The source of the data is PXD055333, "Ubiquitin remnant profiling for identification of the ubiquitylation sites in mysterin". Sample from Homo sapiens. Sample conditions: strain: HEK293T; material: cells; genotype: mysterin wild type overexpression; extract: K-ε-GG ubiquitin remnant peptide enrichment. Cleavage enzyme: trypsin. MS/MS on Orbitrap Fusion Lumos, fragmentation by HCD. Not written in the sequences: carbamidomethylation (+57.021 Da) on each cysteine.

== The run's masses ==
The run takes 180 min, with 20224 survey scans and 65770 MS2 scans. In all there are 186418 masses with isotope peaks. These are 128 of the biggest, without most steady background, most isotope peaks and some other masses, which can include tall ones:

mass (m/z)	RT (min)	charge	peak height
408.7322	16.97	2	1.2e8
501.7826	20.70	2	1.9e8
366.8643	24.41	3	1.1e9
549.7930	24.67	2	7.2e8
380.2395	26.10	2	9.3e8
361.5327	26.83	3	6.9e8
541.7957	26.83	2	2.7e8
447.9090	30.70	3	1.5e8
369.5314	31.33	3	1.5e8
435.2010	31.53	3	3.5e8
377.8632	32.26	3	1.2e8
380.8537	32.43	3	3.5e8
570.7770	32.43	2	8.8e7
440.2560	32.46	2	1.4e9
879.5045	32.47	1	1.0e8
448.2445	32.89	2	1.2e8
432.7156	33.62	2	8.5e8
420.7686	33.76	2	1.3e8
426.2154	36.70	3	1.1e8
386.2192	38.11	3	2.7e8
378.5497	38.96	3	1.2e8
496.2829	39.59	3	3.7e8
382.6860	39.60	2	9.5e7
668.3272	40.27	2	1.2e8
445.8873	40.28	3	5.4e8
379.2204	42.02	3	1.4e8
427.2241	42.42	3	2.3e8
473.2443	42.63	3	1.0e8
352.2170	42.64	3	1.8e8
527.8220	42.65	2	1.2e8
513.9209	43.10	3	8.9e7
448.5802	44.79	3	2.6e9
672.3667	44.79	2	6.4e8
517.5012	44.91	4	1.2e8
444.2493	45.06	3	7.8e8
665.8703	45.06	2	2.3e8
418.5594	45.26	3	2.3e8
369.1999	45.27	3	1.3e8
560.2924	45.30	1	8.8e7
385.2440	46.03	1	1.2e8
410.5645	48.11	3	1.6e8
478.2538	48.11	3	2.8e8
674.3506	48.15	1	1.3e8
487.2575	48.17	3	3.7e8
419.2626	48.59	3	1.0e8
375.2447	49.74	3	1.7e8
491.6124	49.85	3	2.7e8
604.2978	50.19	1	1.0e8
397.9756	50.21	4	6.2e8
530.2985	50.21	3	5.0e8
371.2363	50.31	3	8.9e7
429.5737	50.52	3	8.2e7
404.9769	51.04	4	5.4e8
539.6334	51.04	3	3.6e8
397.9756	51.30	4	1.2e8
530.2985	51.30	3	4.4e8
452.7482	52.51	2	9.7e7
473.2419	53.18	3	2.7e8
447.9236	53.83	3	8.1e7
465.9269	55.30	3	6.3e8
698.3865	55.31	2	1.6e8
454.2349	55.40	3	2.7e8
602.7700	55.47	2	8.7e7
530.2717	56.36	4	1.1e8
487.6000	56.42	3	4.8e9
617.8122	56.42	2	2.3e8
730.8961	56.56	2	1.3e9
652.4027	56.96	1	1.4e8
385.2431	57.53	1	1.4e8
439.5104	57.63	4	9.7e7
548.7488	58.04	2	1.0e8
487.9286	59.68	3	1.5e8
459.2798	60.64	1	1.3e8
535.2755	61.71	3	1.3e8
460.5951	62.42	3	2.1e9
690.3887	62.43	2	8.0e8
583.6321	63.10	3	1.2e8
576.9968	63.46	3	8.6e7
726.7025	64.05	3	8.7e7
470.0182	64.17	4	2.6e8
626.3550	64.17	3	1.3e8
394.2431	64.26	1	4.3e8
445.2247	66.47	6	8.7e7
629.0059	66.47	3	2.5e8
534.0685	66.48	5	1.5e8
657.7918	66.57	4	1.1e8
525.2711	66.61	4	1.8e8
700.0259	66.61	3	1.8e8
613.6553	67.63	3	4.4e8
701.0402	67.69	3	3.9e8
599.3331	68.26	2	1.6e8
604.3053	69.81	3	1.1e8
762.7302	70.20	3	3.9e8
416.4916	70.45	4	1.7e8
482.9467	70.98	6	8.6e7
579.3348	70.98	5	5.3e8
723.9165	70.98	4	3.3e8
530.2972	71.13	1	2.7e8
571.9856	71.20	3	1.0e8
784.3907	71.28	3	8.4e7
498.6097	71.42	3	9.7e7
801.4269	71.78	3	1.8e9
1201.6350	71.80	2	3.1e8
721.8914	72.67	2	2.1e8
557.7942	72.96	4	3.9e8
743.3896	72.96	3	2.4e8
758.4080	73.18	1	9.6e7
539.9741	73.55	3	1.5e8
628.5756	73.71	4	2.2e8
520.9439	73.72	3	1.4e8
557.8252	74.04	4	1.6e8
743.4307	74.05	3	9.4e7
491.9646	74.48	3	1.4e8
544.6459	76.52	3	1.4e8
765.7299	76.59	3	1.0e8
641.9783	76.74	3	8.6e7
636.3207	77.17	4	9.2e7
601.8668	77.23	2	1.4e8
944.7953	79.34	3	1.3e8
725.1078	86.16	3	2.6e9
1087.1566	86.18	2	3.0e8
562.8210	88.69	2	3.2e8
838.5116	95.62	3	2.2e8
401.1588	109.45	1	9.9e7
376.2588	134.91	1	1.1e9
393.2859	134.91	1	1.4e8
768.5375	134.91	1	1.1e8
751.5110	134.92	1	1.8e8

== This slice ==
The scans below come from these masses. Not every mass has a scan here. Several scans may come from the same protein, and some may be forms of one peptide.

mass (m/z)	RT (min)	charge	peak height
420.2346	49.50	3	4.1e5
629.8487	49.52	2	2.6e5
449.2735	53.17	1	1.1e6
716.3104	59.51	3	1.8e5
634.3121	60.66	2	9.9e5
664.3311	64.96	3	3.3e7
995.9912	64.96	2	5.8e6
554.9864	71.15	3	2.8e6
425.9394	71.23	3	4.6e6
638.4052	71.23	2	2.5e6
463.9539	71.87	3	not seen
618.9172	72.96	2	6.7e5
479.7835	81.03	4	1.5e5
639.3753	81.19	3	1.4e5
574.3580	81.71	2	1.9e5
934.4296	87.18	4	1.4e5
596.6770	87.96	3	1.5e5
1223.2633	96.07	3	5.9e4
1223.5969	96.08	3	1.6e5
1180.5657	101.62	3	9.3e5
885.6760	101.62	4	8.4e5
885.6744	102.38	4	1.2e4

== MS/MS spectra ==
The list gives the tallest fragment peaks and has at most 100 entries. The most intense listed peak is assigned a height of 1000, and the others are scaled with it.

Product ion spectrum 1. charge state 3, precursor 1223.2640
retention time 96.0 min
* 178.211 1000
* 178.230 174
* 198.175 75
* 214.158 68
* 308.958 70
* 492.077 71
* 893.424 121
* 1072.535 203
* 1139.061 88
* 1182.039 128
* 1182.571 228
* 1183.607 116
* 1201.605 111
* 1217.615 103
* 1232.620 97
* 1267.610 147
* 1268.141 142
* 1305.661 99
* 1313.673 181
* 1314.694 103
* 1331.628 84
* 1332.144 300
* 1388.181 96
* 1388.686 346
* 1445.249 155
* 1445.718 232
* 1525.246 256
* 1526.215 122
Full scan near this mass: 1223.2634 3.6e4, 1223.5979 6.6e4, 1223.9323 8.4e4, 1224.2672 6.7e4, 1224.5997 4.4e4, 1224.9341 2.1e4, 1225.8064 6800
Annotation: 1072.535 y9+ | 1313.673 y11+ | 1331.628 y24++ | 1388.181 y25++ | 893.424 b6+ | 1305.661 b10+ | 1182.571 y10-H2O+
Proposed sequence: TFEK[+114.0429]CIIEAVSSACQSQTSILQGFSYSDLRK
Estimated probability: 60%

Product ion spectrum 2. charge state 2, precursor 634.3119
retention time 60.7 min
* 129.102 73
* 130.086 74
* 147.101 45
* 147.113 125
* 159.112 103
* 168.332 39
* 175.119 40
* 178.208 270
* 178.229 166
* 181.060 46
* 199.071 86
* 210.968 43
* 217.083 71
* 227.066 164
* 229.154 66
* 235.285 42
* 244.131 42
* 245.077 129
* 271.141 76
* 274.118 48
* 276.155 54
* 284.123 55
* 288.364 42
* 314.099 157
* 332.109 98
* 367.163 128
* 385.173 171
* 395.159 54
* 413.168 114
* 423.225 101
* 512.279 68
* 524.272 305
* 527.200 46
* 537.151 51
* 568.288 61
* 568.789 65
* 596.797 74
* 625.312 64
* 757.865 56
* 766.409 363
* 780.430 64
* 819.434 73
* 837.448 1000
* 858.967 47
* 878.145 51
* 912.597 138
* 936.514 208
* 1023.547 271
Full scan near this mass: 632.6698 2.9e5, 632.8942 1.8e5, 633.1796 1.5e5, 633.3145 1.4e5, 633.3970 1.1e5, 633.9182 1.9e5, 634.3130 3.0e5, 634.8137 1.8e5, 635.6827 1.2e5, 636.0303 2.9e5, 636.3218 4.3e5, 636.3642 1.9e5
Annotation: 147.113 y1+ | 276.155 y2+ | 423.225 y3+ | 524.272 y4+ | 766.409 y5+ | 837.448 y6+ | 936.514 y7+ | 1023.547 y8+ | 512.279 y8++ | 245.077 b2+ | 332.109 b3+ | 129.102 y1-H2O+ | 130.086 y1-NH3+ | 819.434 y6-H2O+ | 227.066 b2-H2O+ | 314.099 b3-H2O+ | 413.168 b4-H2O+ | 217.083 a2+ | 625.312 precursor-H2O++
Proposed sequence: EDSVAK[+114.0429]TFEK
Estimated probability: 99%

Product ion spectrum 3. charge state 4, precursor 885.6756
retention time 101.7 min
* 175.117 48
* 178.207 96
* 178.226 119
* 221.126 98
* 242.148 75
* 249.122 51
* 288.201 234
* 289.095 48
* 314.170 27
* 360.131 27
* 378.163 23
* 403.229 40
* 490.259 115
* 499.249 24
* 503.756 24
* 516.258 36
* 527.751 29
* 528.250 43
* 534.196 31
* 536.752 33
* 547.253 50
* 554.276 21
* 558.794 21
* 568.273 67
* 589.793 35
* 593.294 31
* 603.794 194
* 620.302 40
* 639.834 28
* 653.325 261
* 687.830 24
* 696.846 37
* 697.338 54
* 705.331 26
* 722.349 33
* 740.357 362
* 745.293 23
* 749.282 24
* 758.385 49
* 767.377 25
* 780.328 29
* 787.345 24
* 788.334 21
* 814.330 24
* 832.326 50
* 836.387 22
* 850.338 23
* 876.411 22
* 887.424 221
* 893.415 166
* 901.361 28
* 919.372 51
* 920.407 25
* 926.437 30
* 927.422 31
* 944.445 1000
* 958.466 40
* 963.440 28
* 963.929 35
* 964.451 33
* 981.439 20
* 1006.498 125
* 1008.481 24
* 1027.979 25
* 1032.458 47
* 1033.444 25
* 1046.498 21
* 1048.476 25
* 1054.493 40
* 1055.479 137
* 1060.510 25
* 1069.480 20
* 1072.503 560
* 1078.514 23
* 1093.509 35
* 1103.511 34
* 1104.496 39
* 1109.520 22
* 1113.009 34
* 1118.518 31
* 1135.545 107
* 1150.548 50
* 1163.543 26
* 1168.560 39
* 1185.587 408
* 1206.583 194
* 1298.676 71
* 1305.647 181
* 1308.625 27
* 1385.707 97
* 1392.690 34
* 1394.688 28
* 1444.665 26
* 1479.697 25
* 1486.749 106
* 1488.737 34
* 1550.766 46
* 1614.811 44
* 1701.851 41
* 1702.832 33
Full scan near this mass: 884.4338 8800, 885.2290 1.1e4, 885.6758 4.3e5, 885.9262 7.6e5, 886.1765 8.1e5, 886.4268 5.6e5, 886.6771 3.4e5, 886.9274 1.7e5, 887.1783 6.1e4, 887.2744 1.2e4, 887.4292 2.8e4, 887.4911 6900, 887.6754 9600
Annotation: 175.117 y1+ | 288.201 y2+ | 403.229 y3+ | 490.259 y4+ | 653.325 y5+ | 740.357 y6+ | 887.424 y7+ | 944.445 y8+ | 1072.503 y9+ | 536.752 y9++ | 1185.587 y10+ | 593.294 y10++ | 1298.676 y11+ | 1385.707 y12+ | 1486.749 y13+ | 1614.811 y14+ | 1701.851 y15+ | 249.122 b2+ | 378.163 b3+ | 620.302 b4+ | 780.328 b5+ | 893.415 b6+ | 1006.498 b7+ | 503.756 b7++ | 1135.545 b8+ | 568.273 b8++ | 1206.583 b9+ | 603.794 b9++ | 1305.647 b10+ | 1392.690 b11+ | 696.846 b11++ | 1479.697 b12+ | 1550.766 b13+ | 963.440 b16++ | 722.349 y6-H2O+ | 926.437 y8-H2O+ | 927.422 y8-NH3+ | 1054.493 y9-H2O+ | 1055.479 y9-NH3+ | 527.751 y9-H2O++ | 528.250 y9-NH3++ | 1168.560 y10-NH3+ | 1109.520 y20-NH3++ | 1118.518 b8-NH3+ | 687.830 b11-H2O++ | 767.377 b13-NH3++ | 1069.480 b18-NH3++ | 1113.009 b19-NH3++ | 221.126 a2+ | 242.148 internal-LQ | 289.095 internal-CQ | 314.170 internal-IEA | 360.131 internal-ACQ | 516.258 internal-K[+114.0429]CI
Proposed sequence: TFEK[+114.0429]CIIEAVSSACQSQTSILQGFSYSDLR
Estimated probability: 99%

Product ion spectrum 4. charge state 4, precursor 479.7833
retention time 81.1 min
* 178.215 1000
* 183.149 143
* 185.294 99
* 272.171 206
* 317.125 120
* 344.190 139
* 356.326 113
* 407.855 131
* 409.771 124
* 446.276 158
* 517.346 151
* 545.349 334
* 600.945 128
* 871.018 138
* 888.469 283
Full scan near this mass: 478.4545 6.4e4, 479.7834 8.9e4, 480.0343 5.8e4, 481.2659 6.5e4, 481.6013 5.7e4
Annotation: 272.171 y2+ | 888.469 y6+ | 446.276 b4+ | 545.349 b5+ | 517.346 a5+
Proposed sequence: KFGIVLSAVITK[+114.0429]SWPR
Estimated probability: 90%

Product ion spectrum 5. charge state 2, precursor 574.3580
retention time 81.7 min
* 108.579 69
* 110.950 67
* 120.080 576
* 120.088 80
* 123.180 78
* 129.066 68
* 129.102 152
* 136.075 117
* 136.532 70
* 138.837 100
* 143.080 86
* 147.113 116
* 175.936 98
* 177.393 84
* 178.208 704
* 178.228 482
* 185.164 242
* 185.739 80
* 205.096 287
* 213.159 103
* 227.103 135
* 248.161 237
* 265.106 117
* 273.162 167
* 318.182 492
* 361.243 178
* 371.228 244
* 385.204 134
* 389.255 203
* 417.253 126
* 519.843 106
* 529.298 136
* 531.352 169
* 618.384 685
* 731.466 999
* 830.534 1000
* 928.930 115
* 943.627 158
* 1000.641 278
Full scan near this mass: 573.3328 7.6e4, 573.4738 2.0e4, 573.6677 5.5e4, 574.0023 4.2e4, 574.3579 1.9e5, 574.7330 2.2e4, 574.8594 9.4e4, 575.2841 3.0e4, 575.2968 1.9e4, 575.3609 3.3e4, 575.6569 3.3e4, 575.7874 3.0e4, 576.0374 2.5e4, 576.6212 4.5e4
Annotation: 147.113 y1+ | 248.161 y2+ | 361.243 y3+ | 531.352 y5+ | 618.384 y6+ | 731.466 y7+ | 830.534 y8+ | 943.627 y9+ | 1000.641 y10+ | 205.096 b2+ | 318.182 b3+ | 417.253 b4+ | 129.102 y1-H2O+ | 389.255 a4+ | 185.164 internal-IV-CO | 213.159 internal-IV | 371.228 internal-VLSA | 120.080 immonium F
Proposed sequence: FGIVLSAVITK
Estimated probability: 99%

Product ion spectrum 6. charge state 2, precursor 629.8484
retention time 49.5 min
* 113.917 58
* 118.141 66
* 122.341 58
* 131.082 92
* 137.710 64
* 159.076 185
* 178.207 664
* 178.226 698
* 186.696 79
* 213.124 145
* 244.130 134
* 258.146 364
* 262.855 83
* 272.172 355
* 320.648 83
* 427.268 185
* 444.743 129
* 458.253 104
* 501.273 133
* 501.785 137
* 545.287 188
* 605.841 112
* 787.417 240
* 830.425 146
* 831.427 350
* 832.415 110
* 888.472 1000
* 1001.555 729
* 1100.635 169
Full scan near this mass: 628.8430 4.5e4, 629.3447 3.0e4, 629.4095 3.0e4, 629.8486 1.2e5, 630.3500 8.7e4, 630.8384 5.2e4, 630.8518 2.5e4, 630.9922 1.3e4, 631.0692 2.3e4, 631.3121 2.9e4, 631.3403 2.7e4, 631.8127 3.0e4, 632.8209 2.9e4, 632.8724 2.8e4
Annotation: 272.172 y2+ | 458.253 y3+ | 545.287 y4+ | 787.417 y5+ | 888.472 y6+ | 444.743 y6++ | 1001.555 y7+ | 501.273 y7++ | 1100.635 y8+ | 159.076 b2+ | 258.146 b3+ | 131.082 a2+
Proposed sequence: SAVITK[+114.0429]SWPR
Estimated probability: 99%

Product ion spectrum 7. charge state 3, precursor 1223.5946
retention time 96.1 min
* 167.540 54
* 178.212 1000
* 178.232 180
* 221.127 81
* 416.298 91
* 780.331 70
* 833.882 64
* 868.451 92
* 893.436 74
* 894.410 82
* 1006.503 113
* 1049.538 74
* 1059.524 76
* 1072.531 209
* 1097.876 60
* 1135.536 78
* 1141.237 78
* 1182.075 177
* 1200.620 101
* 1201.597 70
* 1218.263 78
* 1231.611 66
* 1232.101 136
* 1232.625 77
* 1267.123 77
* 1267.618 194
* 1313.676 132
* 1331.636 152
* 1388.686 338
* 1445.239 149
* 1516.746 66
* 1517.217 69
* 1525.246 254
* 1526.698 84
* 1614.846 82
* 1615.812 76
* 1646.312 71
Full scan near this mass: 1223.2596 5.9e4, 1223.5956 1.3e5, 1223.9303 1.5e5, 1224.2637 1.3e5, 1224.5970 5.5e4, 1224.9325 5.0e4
Annotation: 416.298 y3+ | 868.451 y7+ | 1072.531 y9+ | 1200.620 y10+ | 1313.676 y11+ | 1614.846 y14+ | 1059.524 y18++ | 1182.075 y21++ | 1231.611 y22++ | 1267.123 y23++ | 1331.636 y24++ | 780.331 b5+ | 893.436 b6+ | 1006.503 b7+ | 1135.536 b8+ | 1517.217 b26-NH3++ | 221.127 a2+ | 1267.618 y23++ iso1
Proposed sequence: TFEK[+114.0429]CIIEAVSSACQSQTSILQGFSYSDLRK isolated at M+1
Estimated probability: 85%

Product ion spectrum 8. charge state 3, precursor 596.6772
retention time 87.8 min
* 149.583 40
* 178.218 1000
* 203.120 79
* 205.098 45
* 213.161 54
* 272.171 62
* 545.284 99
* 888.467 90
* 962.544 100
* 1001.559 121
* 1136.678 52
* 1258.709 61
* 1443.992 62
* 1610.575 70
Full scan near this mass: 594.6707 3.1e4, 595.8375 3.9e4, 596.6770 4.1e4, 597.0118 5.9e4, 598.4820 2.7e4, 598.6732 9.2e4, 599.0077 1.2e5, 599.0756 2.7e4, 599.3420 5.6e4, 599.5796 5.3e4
Relative to scan 6, the neutral mass is about 529.33 Da heavier. Recurring here: that scan's y2+, y4+, y6+ and y7+.
Annotation: 272.171 y2+ | 545.284 y4+ | 888.467 y6+ | 1001.559 y7+ | 1258.709 y10+ | 205.098 b2+
Proposed sequence: FGIVLSAVITK[+114.0429]SWPR
Estimated probability: 90%

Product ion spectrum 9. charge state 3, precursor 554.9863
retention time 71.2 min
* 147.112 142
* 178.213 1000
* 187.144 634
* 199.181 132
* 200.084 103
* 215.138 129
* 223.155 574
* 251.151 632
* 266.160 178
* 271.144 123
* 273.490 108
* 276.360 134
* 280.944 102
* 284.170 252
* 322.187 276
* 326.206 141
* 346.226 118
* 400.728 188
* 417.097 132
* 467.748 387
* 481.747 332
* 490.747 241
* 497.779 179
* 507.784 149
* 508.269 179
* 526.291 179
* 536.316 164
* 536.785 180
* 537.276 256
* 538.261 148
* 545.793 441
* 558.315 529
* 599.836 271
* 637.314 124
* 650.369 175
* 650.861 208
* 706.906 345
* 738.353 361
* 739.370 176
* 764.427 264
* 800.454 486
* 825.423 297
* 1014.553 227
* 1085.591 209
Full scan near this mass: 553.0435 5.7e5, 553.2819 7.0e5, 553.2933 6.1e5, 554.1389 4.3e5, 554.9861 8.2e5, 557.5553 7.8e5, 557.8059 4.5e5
Annotation: 322.187 y2+ | 558.315 y4+ | 800.454 y5+ | 400.728 y5++ | 1014.553 y7+ | 507.784 y7++ | 1085.591 y8+ | 599.836 y9++ | 650.369 y10++ | 706.906 y11++ | 251.151 b2+ | 764.427 b7+ | 271.144 y4-NH3++ | 346.226 b3-H2O+ | 223.155 a2+
Proposed sequence: HLLTLADVK[+114.0429]HVFR
Estimated probability: 99%

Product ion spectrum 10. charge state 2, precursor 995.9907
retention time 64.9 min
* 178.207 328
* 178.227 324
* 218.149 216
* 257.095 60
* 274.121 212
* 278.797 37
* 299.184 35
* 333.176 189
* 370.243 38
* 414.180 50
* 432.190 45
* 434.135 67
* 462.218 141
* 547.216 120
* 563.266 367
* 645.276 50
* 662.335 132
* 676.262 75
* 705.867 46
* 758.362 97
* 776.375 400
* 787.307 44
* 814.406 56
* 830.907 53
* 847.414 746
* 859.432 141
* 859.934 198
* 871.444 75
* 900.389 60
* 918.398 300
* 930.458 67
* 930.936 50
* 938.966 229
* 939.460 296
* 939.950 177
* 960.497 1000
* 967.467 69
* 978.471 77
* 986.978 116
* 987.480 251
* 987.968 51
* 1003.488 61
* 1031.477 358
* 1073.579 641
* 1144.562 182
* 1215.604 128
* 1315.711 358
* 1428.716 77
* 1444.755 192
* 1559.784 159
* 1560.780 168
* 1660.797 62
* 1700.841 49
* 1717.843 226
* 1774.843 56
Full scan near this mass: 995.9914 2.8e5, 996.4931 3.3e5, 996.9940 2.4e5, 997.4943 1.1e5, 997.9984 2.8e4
Annotation: 218.149 y2+ | 333.176 y3+ | 462.218 y4+ | 563.266 y5+ | 662.335 y6+ | 776.375 y7+ | 847.414 y8+ | 960.497 y9+ | 1073.579 y10+ | 1315.711 y11+ | 1444.755 y12+ | 1559.784 y13+ | 1717.843 y15+ | 859.432 y15++ | 274.121 b2+ | 432.190 b4+ | 547.216 b5+ | 676.262 b6+ | 918.398 b7+ | 1031.477 b8+ | 1144.562 b9+ | 1215.604 b10+ | 1428.716 b12+ | 758.362 y7-H2O+ | 1700.841 y15-NH3+ | 930.936 y16-NH3++ | 414.180 b4-H2O+ | 900.389 b7-H2O+ | 1003.488 a8+ | 986.978 precursor-H2O++ | 987.480 precursor-NH3++ | 434.135 internal-CGTD | 859.934 y15++ iso1 | 1560.780 y13+ iso1
Proposed sequence: LCGTDEK[+114.0429]ILANVTEDAK
Estimated probability: 99%

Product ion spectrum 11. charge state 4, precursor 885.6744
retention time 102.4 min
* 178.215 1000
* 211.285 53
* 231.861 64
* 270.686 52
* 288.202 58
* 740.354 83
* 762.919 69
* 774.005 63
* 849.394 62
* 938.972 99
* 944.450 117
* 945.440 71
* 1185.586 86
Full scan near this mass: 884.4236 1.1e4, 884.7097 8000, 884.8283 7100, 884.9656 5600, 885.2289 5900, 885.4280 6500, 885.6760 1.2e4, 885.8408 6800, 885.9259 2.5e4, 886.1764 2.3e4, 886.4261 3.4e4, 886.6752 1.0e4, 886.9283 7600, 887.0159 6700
The same precursor as scan 3. The peaks in common include scan 3's y2+, y6+, y8+ and y10+.
Annotation: 288.202 y2+ | 740.354 y6+ | 944.450 y8+ | 1185.586 y10+
Proposed sequence: TFEK[+114.0429]CIIEAVSSACQSQTSILQGFSYSDLR
Estimated probability: 60%

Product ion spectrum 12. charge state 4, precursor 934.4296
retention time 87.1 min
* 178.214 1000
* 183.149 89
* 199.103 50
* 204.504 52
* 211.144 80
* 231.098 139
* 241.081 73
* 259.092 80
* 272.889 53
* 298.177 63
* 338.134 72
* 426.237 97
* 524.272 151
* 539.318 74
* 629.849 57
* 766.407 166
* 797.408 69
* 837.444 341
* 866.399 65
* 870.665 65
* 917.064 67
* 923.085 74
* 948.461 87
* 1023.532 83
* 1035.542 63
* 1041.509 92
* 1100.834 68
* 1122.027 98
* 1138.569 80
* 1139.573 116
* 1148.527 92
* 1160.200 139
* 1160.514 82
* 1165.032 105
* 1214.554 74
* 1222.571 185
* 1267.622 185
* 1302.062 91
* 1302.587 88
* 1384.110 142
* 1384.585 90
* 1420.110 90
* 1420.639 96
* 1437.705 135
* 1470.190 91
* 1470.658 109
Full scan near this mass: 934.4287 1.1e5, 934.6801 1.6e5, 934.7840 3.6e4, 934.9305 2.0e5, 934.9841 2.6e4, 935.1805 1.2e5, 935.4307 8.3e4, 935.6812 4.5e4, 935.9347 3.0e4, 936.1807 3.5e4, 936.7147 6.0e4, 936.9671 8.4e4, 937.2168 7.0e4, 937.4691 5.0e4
Annotation: 524.272 y4+ | 766.407 y5+ | 837.444 y6+ | 1023.532 y8+ | 1138.569 y9+ | 1267.622 y10+ | 1437.705 y12+ | 948.461 y15++ | 1041.509 y16++ | 1165.032 y18++ | 1302.062 y20++ | 259.092 b2+ | 797.408 b7+ | 241.081 b2-H2O+ | 338.134 b3-H2O+ | 231.098 a2+ | 298.177 internal-PLS | 426.237 internal-PLSQ | 539.318 internal-PLSQI
Proposed sequence: EEPLSQITAYCNSCWDTK[+114.0429]GLEDSVAK[+114.0429]TFEK
Estimated probability: 30%

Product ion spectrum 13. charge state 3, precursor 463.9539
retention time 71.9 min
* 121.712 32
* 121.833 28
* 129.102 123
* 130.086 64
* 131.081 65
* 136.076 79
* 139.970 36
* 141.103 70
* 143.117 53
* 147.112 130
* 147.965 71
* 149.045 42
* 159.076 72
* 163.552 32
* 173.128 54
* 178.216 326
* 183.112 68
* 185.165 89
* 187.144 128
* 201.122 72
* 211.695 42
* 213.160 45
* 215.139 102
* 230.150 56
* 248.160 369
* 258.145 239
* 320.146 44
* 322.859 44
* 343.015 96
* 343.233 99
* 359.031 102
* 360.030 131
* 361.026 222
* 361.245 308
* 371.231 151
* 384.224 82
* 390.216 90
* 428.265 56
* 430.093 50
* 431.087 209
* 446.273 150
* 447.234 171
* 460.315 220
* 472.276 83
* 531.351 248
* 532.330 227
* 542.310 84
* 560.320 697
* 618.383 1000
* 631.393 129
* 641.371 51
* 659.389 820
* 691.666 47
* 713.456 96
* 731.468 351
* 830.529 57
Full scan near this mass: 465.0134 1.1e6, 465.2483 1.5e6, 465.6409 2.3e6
Relative to scan 5, the neutral mass is about 242.14 Da heavier. The peaks in common include that scan's y1+, y2+, y3+, y5+, y6+, y7+ and y8+. Moved by the same mass: that scan's b2+ to 447.234 (b3+ here), b3+ to 560.320 (b4+ here), b4+ to 659.389 (b5+ here).
Annotation: 147.112 y1+ | 248.160 y2+ | 361.245 y3+ | 460.315 y4+ | 531.351 y5+ | 618.383 y6+ | 731.468 y7+ | 830.529 y8+ | 390.216 b2+ | 447.234 b3+ | 560.320 b4+ | 659.389 b5+ | 129.102 y1-H2O+ | 130.086 y1-NH3+ | 230.150 y2-H2O+ | 343.233 y3-H2O+ | 713.456 y7-H2O+ | 542.310 b4-H2O+ | 641.371 b5-H2O+ | 631.393 a5+ | 131.081 internal-SA-CO | 159.076 internal-SA | 173.128 internal-LS-CO | 183.112 internal-LS-H2O | 185.165 internal-IV-CO | 187.144 internal-IT-CO | 201.122 internal-LS | 213.160 internal-IV | 215.139 internal-IT | 258.145 internal-SAV | 371.231 internal-VLSA
Proposed sequence: K[+114.0429]FGIVLSAVITK
Estimated probability: 99%

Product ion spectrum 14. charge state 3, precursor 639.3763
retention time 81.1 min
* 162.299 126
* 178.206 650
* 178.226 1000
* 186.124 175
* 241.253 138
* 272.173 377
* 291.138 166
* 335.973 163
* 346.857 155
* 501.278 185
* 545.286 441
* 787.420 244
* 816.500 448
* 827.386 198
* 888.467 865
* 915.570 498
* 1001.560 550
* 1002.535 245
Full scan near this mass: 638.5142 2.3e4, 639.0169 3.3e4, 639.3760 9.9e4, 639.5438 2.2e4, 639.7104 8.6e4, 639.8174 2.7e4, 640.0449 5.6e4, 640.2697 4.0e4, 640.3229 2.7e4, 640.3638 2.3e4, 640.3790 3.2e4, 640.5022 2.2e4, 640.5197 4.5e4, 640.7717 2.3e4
Compared with scan 8, this peptide measures about 128.10 Da heavier. Shared peaks include scan 8's y2+, y4+, y6+ and y7+.
Annotation: 272.173 y2+ | 545.286 y4+ | 787.420 y5+ | 888.467 y6+ | 1001.560 y7+ | 501.278 y7++ | 816.500 b8+ | 915.570 b9+
Proposed sequence: KFGIVLSAVITK[+114.0429]SWPR
Estimated probability: 90%

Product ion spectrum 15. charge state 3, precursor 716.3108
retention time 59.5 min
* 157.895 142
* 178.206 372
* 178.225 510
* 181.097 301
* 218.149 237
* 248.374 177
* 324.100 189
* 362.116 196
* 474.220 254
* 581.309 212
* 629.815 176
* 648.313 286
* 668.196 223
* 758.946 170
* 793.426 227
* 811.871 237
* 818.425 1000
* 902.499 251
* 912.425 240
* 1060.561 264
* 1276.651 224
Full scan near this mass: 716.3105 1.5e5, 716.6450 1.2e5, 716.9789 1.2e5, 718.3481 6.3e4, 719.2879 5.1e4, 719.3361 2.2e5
Annotation: 218.149 y2+ | 648.313 y6+ | 818.425 y8+ | 1060.561 y9+ | 581.309 y10++ | 1276.651 y11+ | 811.871 y13++ | 912.425 y15++ | 324.100 b2+ | 629.815 y11-H2O++
Proposed sequence: YCNSCWDTK[+114.0429]GLEDSVAK
Estimated probability: 99%

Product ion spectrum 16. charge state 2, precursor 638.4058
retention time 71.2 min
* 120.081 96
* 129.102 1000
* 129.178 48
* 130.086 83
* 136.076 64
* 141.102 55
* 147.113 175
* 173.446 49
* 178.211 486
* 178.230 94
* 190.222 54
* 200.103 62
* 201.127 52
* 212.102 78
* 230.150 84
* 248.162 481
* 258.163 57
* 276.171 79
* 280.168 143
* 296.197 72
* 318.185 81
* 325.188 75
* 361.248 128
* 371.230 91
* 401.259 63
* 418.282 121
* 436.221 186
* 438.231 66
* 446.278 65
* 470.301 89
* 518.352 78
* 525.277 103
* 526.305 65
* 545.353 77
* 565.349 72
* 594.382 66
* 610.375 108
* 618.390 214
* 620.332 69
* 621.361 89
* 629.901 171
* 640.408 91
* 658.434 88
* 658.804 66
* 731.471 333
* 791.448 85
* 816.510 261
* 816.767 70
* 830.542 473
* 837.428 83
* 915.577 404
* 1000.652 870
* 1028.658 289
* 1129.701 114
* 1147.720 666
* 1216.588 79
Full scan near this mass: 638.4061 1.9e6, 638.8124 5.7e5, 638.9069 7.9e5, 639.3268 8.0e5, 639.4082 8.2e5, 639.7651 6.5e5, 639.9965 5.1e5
Against scan 13, the neutral mass is about 114.04 Da lighter. The peaks in common include scan 13's y1+, y2+, y3+, y6+, y7+ and y8+. Shifted by that mass: scan 13's b2+ to 276.171, b4+ to 446.278, b5+ to 545.353.
Annotation: 147.113 y1+ | 248.162 y2+ | 361.248 y3+ | 618.390 y6+ | 731.471 y7+ | 830.542 y8+ | 1000.652 y10+ | 1147.720 y11+ | 276.171 b2+ | 446.278 b4+ | 545.353 b5+ | 658.434 b6+ | 816.510 b8+ | 915.577 b9+ | 1028.658 b10+ | 1129.701 b11+ | 565.349 b11++ | 129.102 y1-H2O+ | 130.086 y1-NH3+ | 230.150 y2-H2O+ | 258.163 b2-H2O+ | 418.282 a4+ | 629.901 precursor-NH3++ | 201.127 internal-LS | 318.185 internal-FGI | 371.230 internal-VLSA | 120.081 immonium F
Proposed sequence: KFGIVLSAVITK
Estimated probability: 99%

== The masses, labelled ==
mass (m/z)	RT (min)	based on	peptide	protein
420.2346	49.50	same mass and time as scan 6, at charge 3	SAVITK[+114.0429]SWPR	RNF213
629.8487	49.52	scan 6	SAVITK[+114.0429]SWPR	RNF213
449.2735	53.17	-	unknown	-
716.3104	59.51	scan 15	YCNSCWDTK[+114.0429]GLEDSVAK	RNF213
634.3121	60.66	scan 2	EDSVAK[+114.0429]TFEK	RNF213
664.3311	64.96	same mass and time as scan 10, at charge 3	LCGTDEK[+114.0429]ILANVTEDAK	RNF213
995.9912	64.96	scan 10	LCGTDEK[+114.0429]ILANVTEDAK	RNF213
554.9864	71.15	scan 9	HLLTLADVK[+114.0429]HVFR	RNF213
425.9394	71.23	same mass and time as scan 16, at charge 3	KFGIVLSAVITK	RNF213
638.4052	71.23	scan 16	KFGIVLSAVITK	RNF213
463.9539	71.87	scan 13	K[+114.0429]FGIVLSAVITK	RNF213
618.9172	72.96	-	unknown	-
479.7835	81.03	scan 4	KFGIVLSAVITK[+114.0429]SWPR	RNF213
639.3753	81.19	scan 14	KFGIVLSAVITK[+114.0429]SWPR	RNF213
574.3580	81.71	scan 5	FGIVLSAVITK	RNF213
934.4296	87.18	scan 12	EEPLSQITAYCNSCWDTK[+114.0429]GLEDSVAK[+114.0429]TFEK (only a guess)	RNF213, if the peptide is right
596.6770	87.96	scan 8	FGIVLSAVITK[+114.0429]SWPR	RNF213
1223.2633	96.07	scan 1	TFEK[+114.0429]CIIEAVSSACQSQTSILQGFSYSDLRK (uncertain)	RNF213, if the peptide is right
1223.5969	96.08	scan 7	TFEK[+114.0429]CIIEAVSSACQSQTSILQGFSYSDLRK isolated at M+1	RNF213
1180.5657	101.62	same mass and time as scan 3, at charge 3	TFEK[+114.0429]CIIEAVSSACQSQTSILQGFSYSDLR	RNF213
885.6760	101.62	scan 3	TFEK[+114.0429]CIIEAVSSACQSQTSILQGFSYSDLR	RNF213
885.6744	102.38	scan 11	TFEK[+114.0429]CIIEAVSSACQSQTSILQGFSYSDLR (uncertain)	RNF213, if the peptide is right

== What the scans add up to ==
- Scans 2, 3, 4, 5, 6, 7, 8, 9, 10, 13, 14, 15 and 16: 11 peptides of E3 ubiquitin-protein ligase RNF213 (RNF213, Q63HN8). These scans cover residues 977-1039 and 1050-1079 of its 5207 residues. Scans 1, 11 and 12 may belong here too.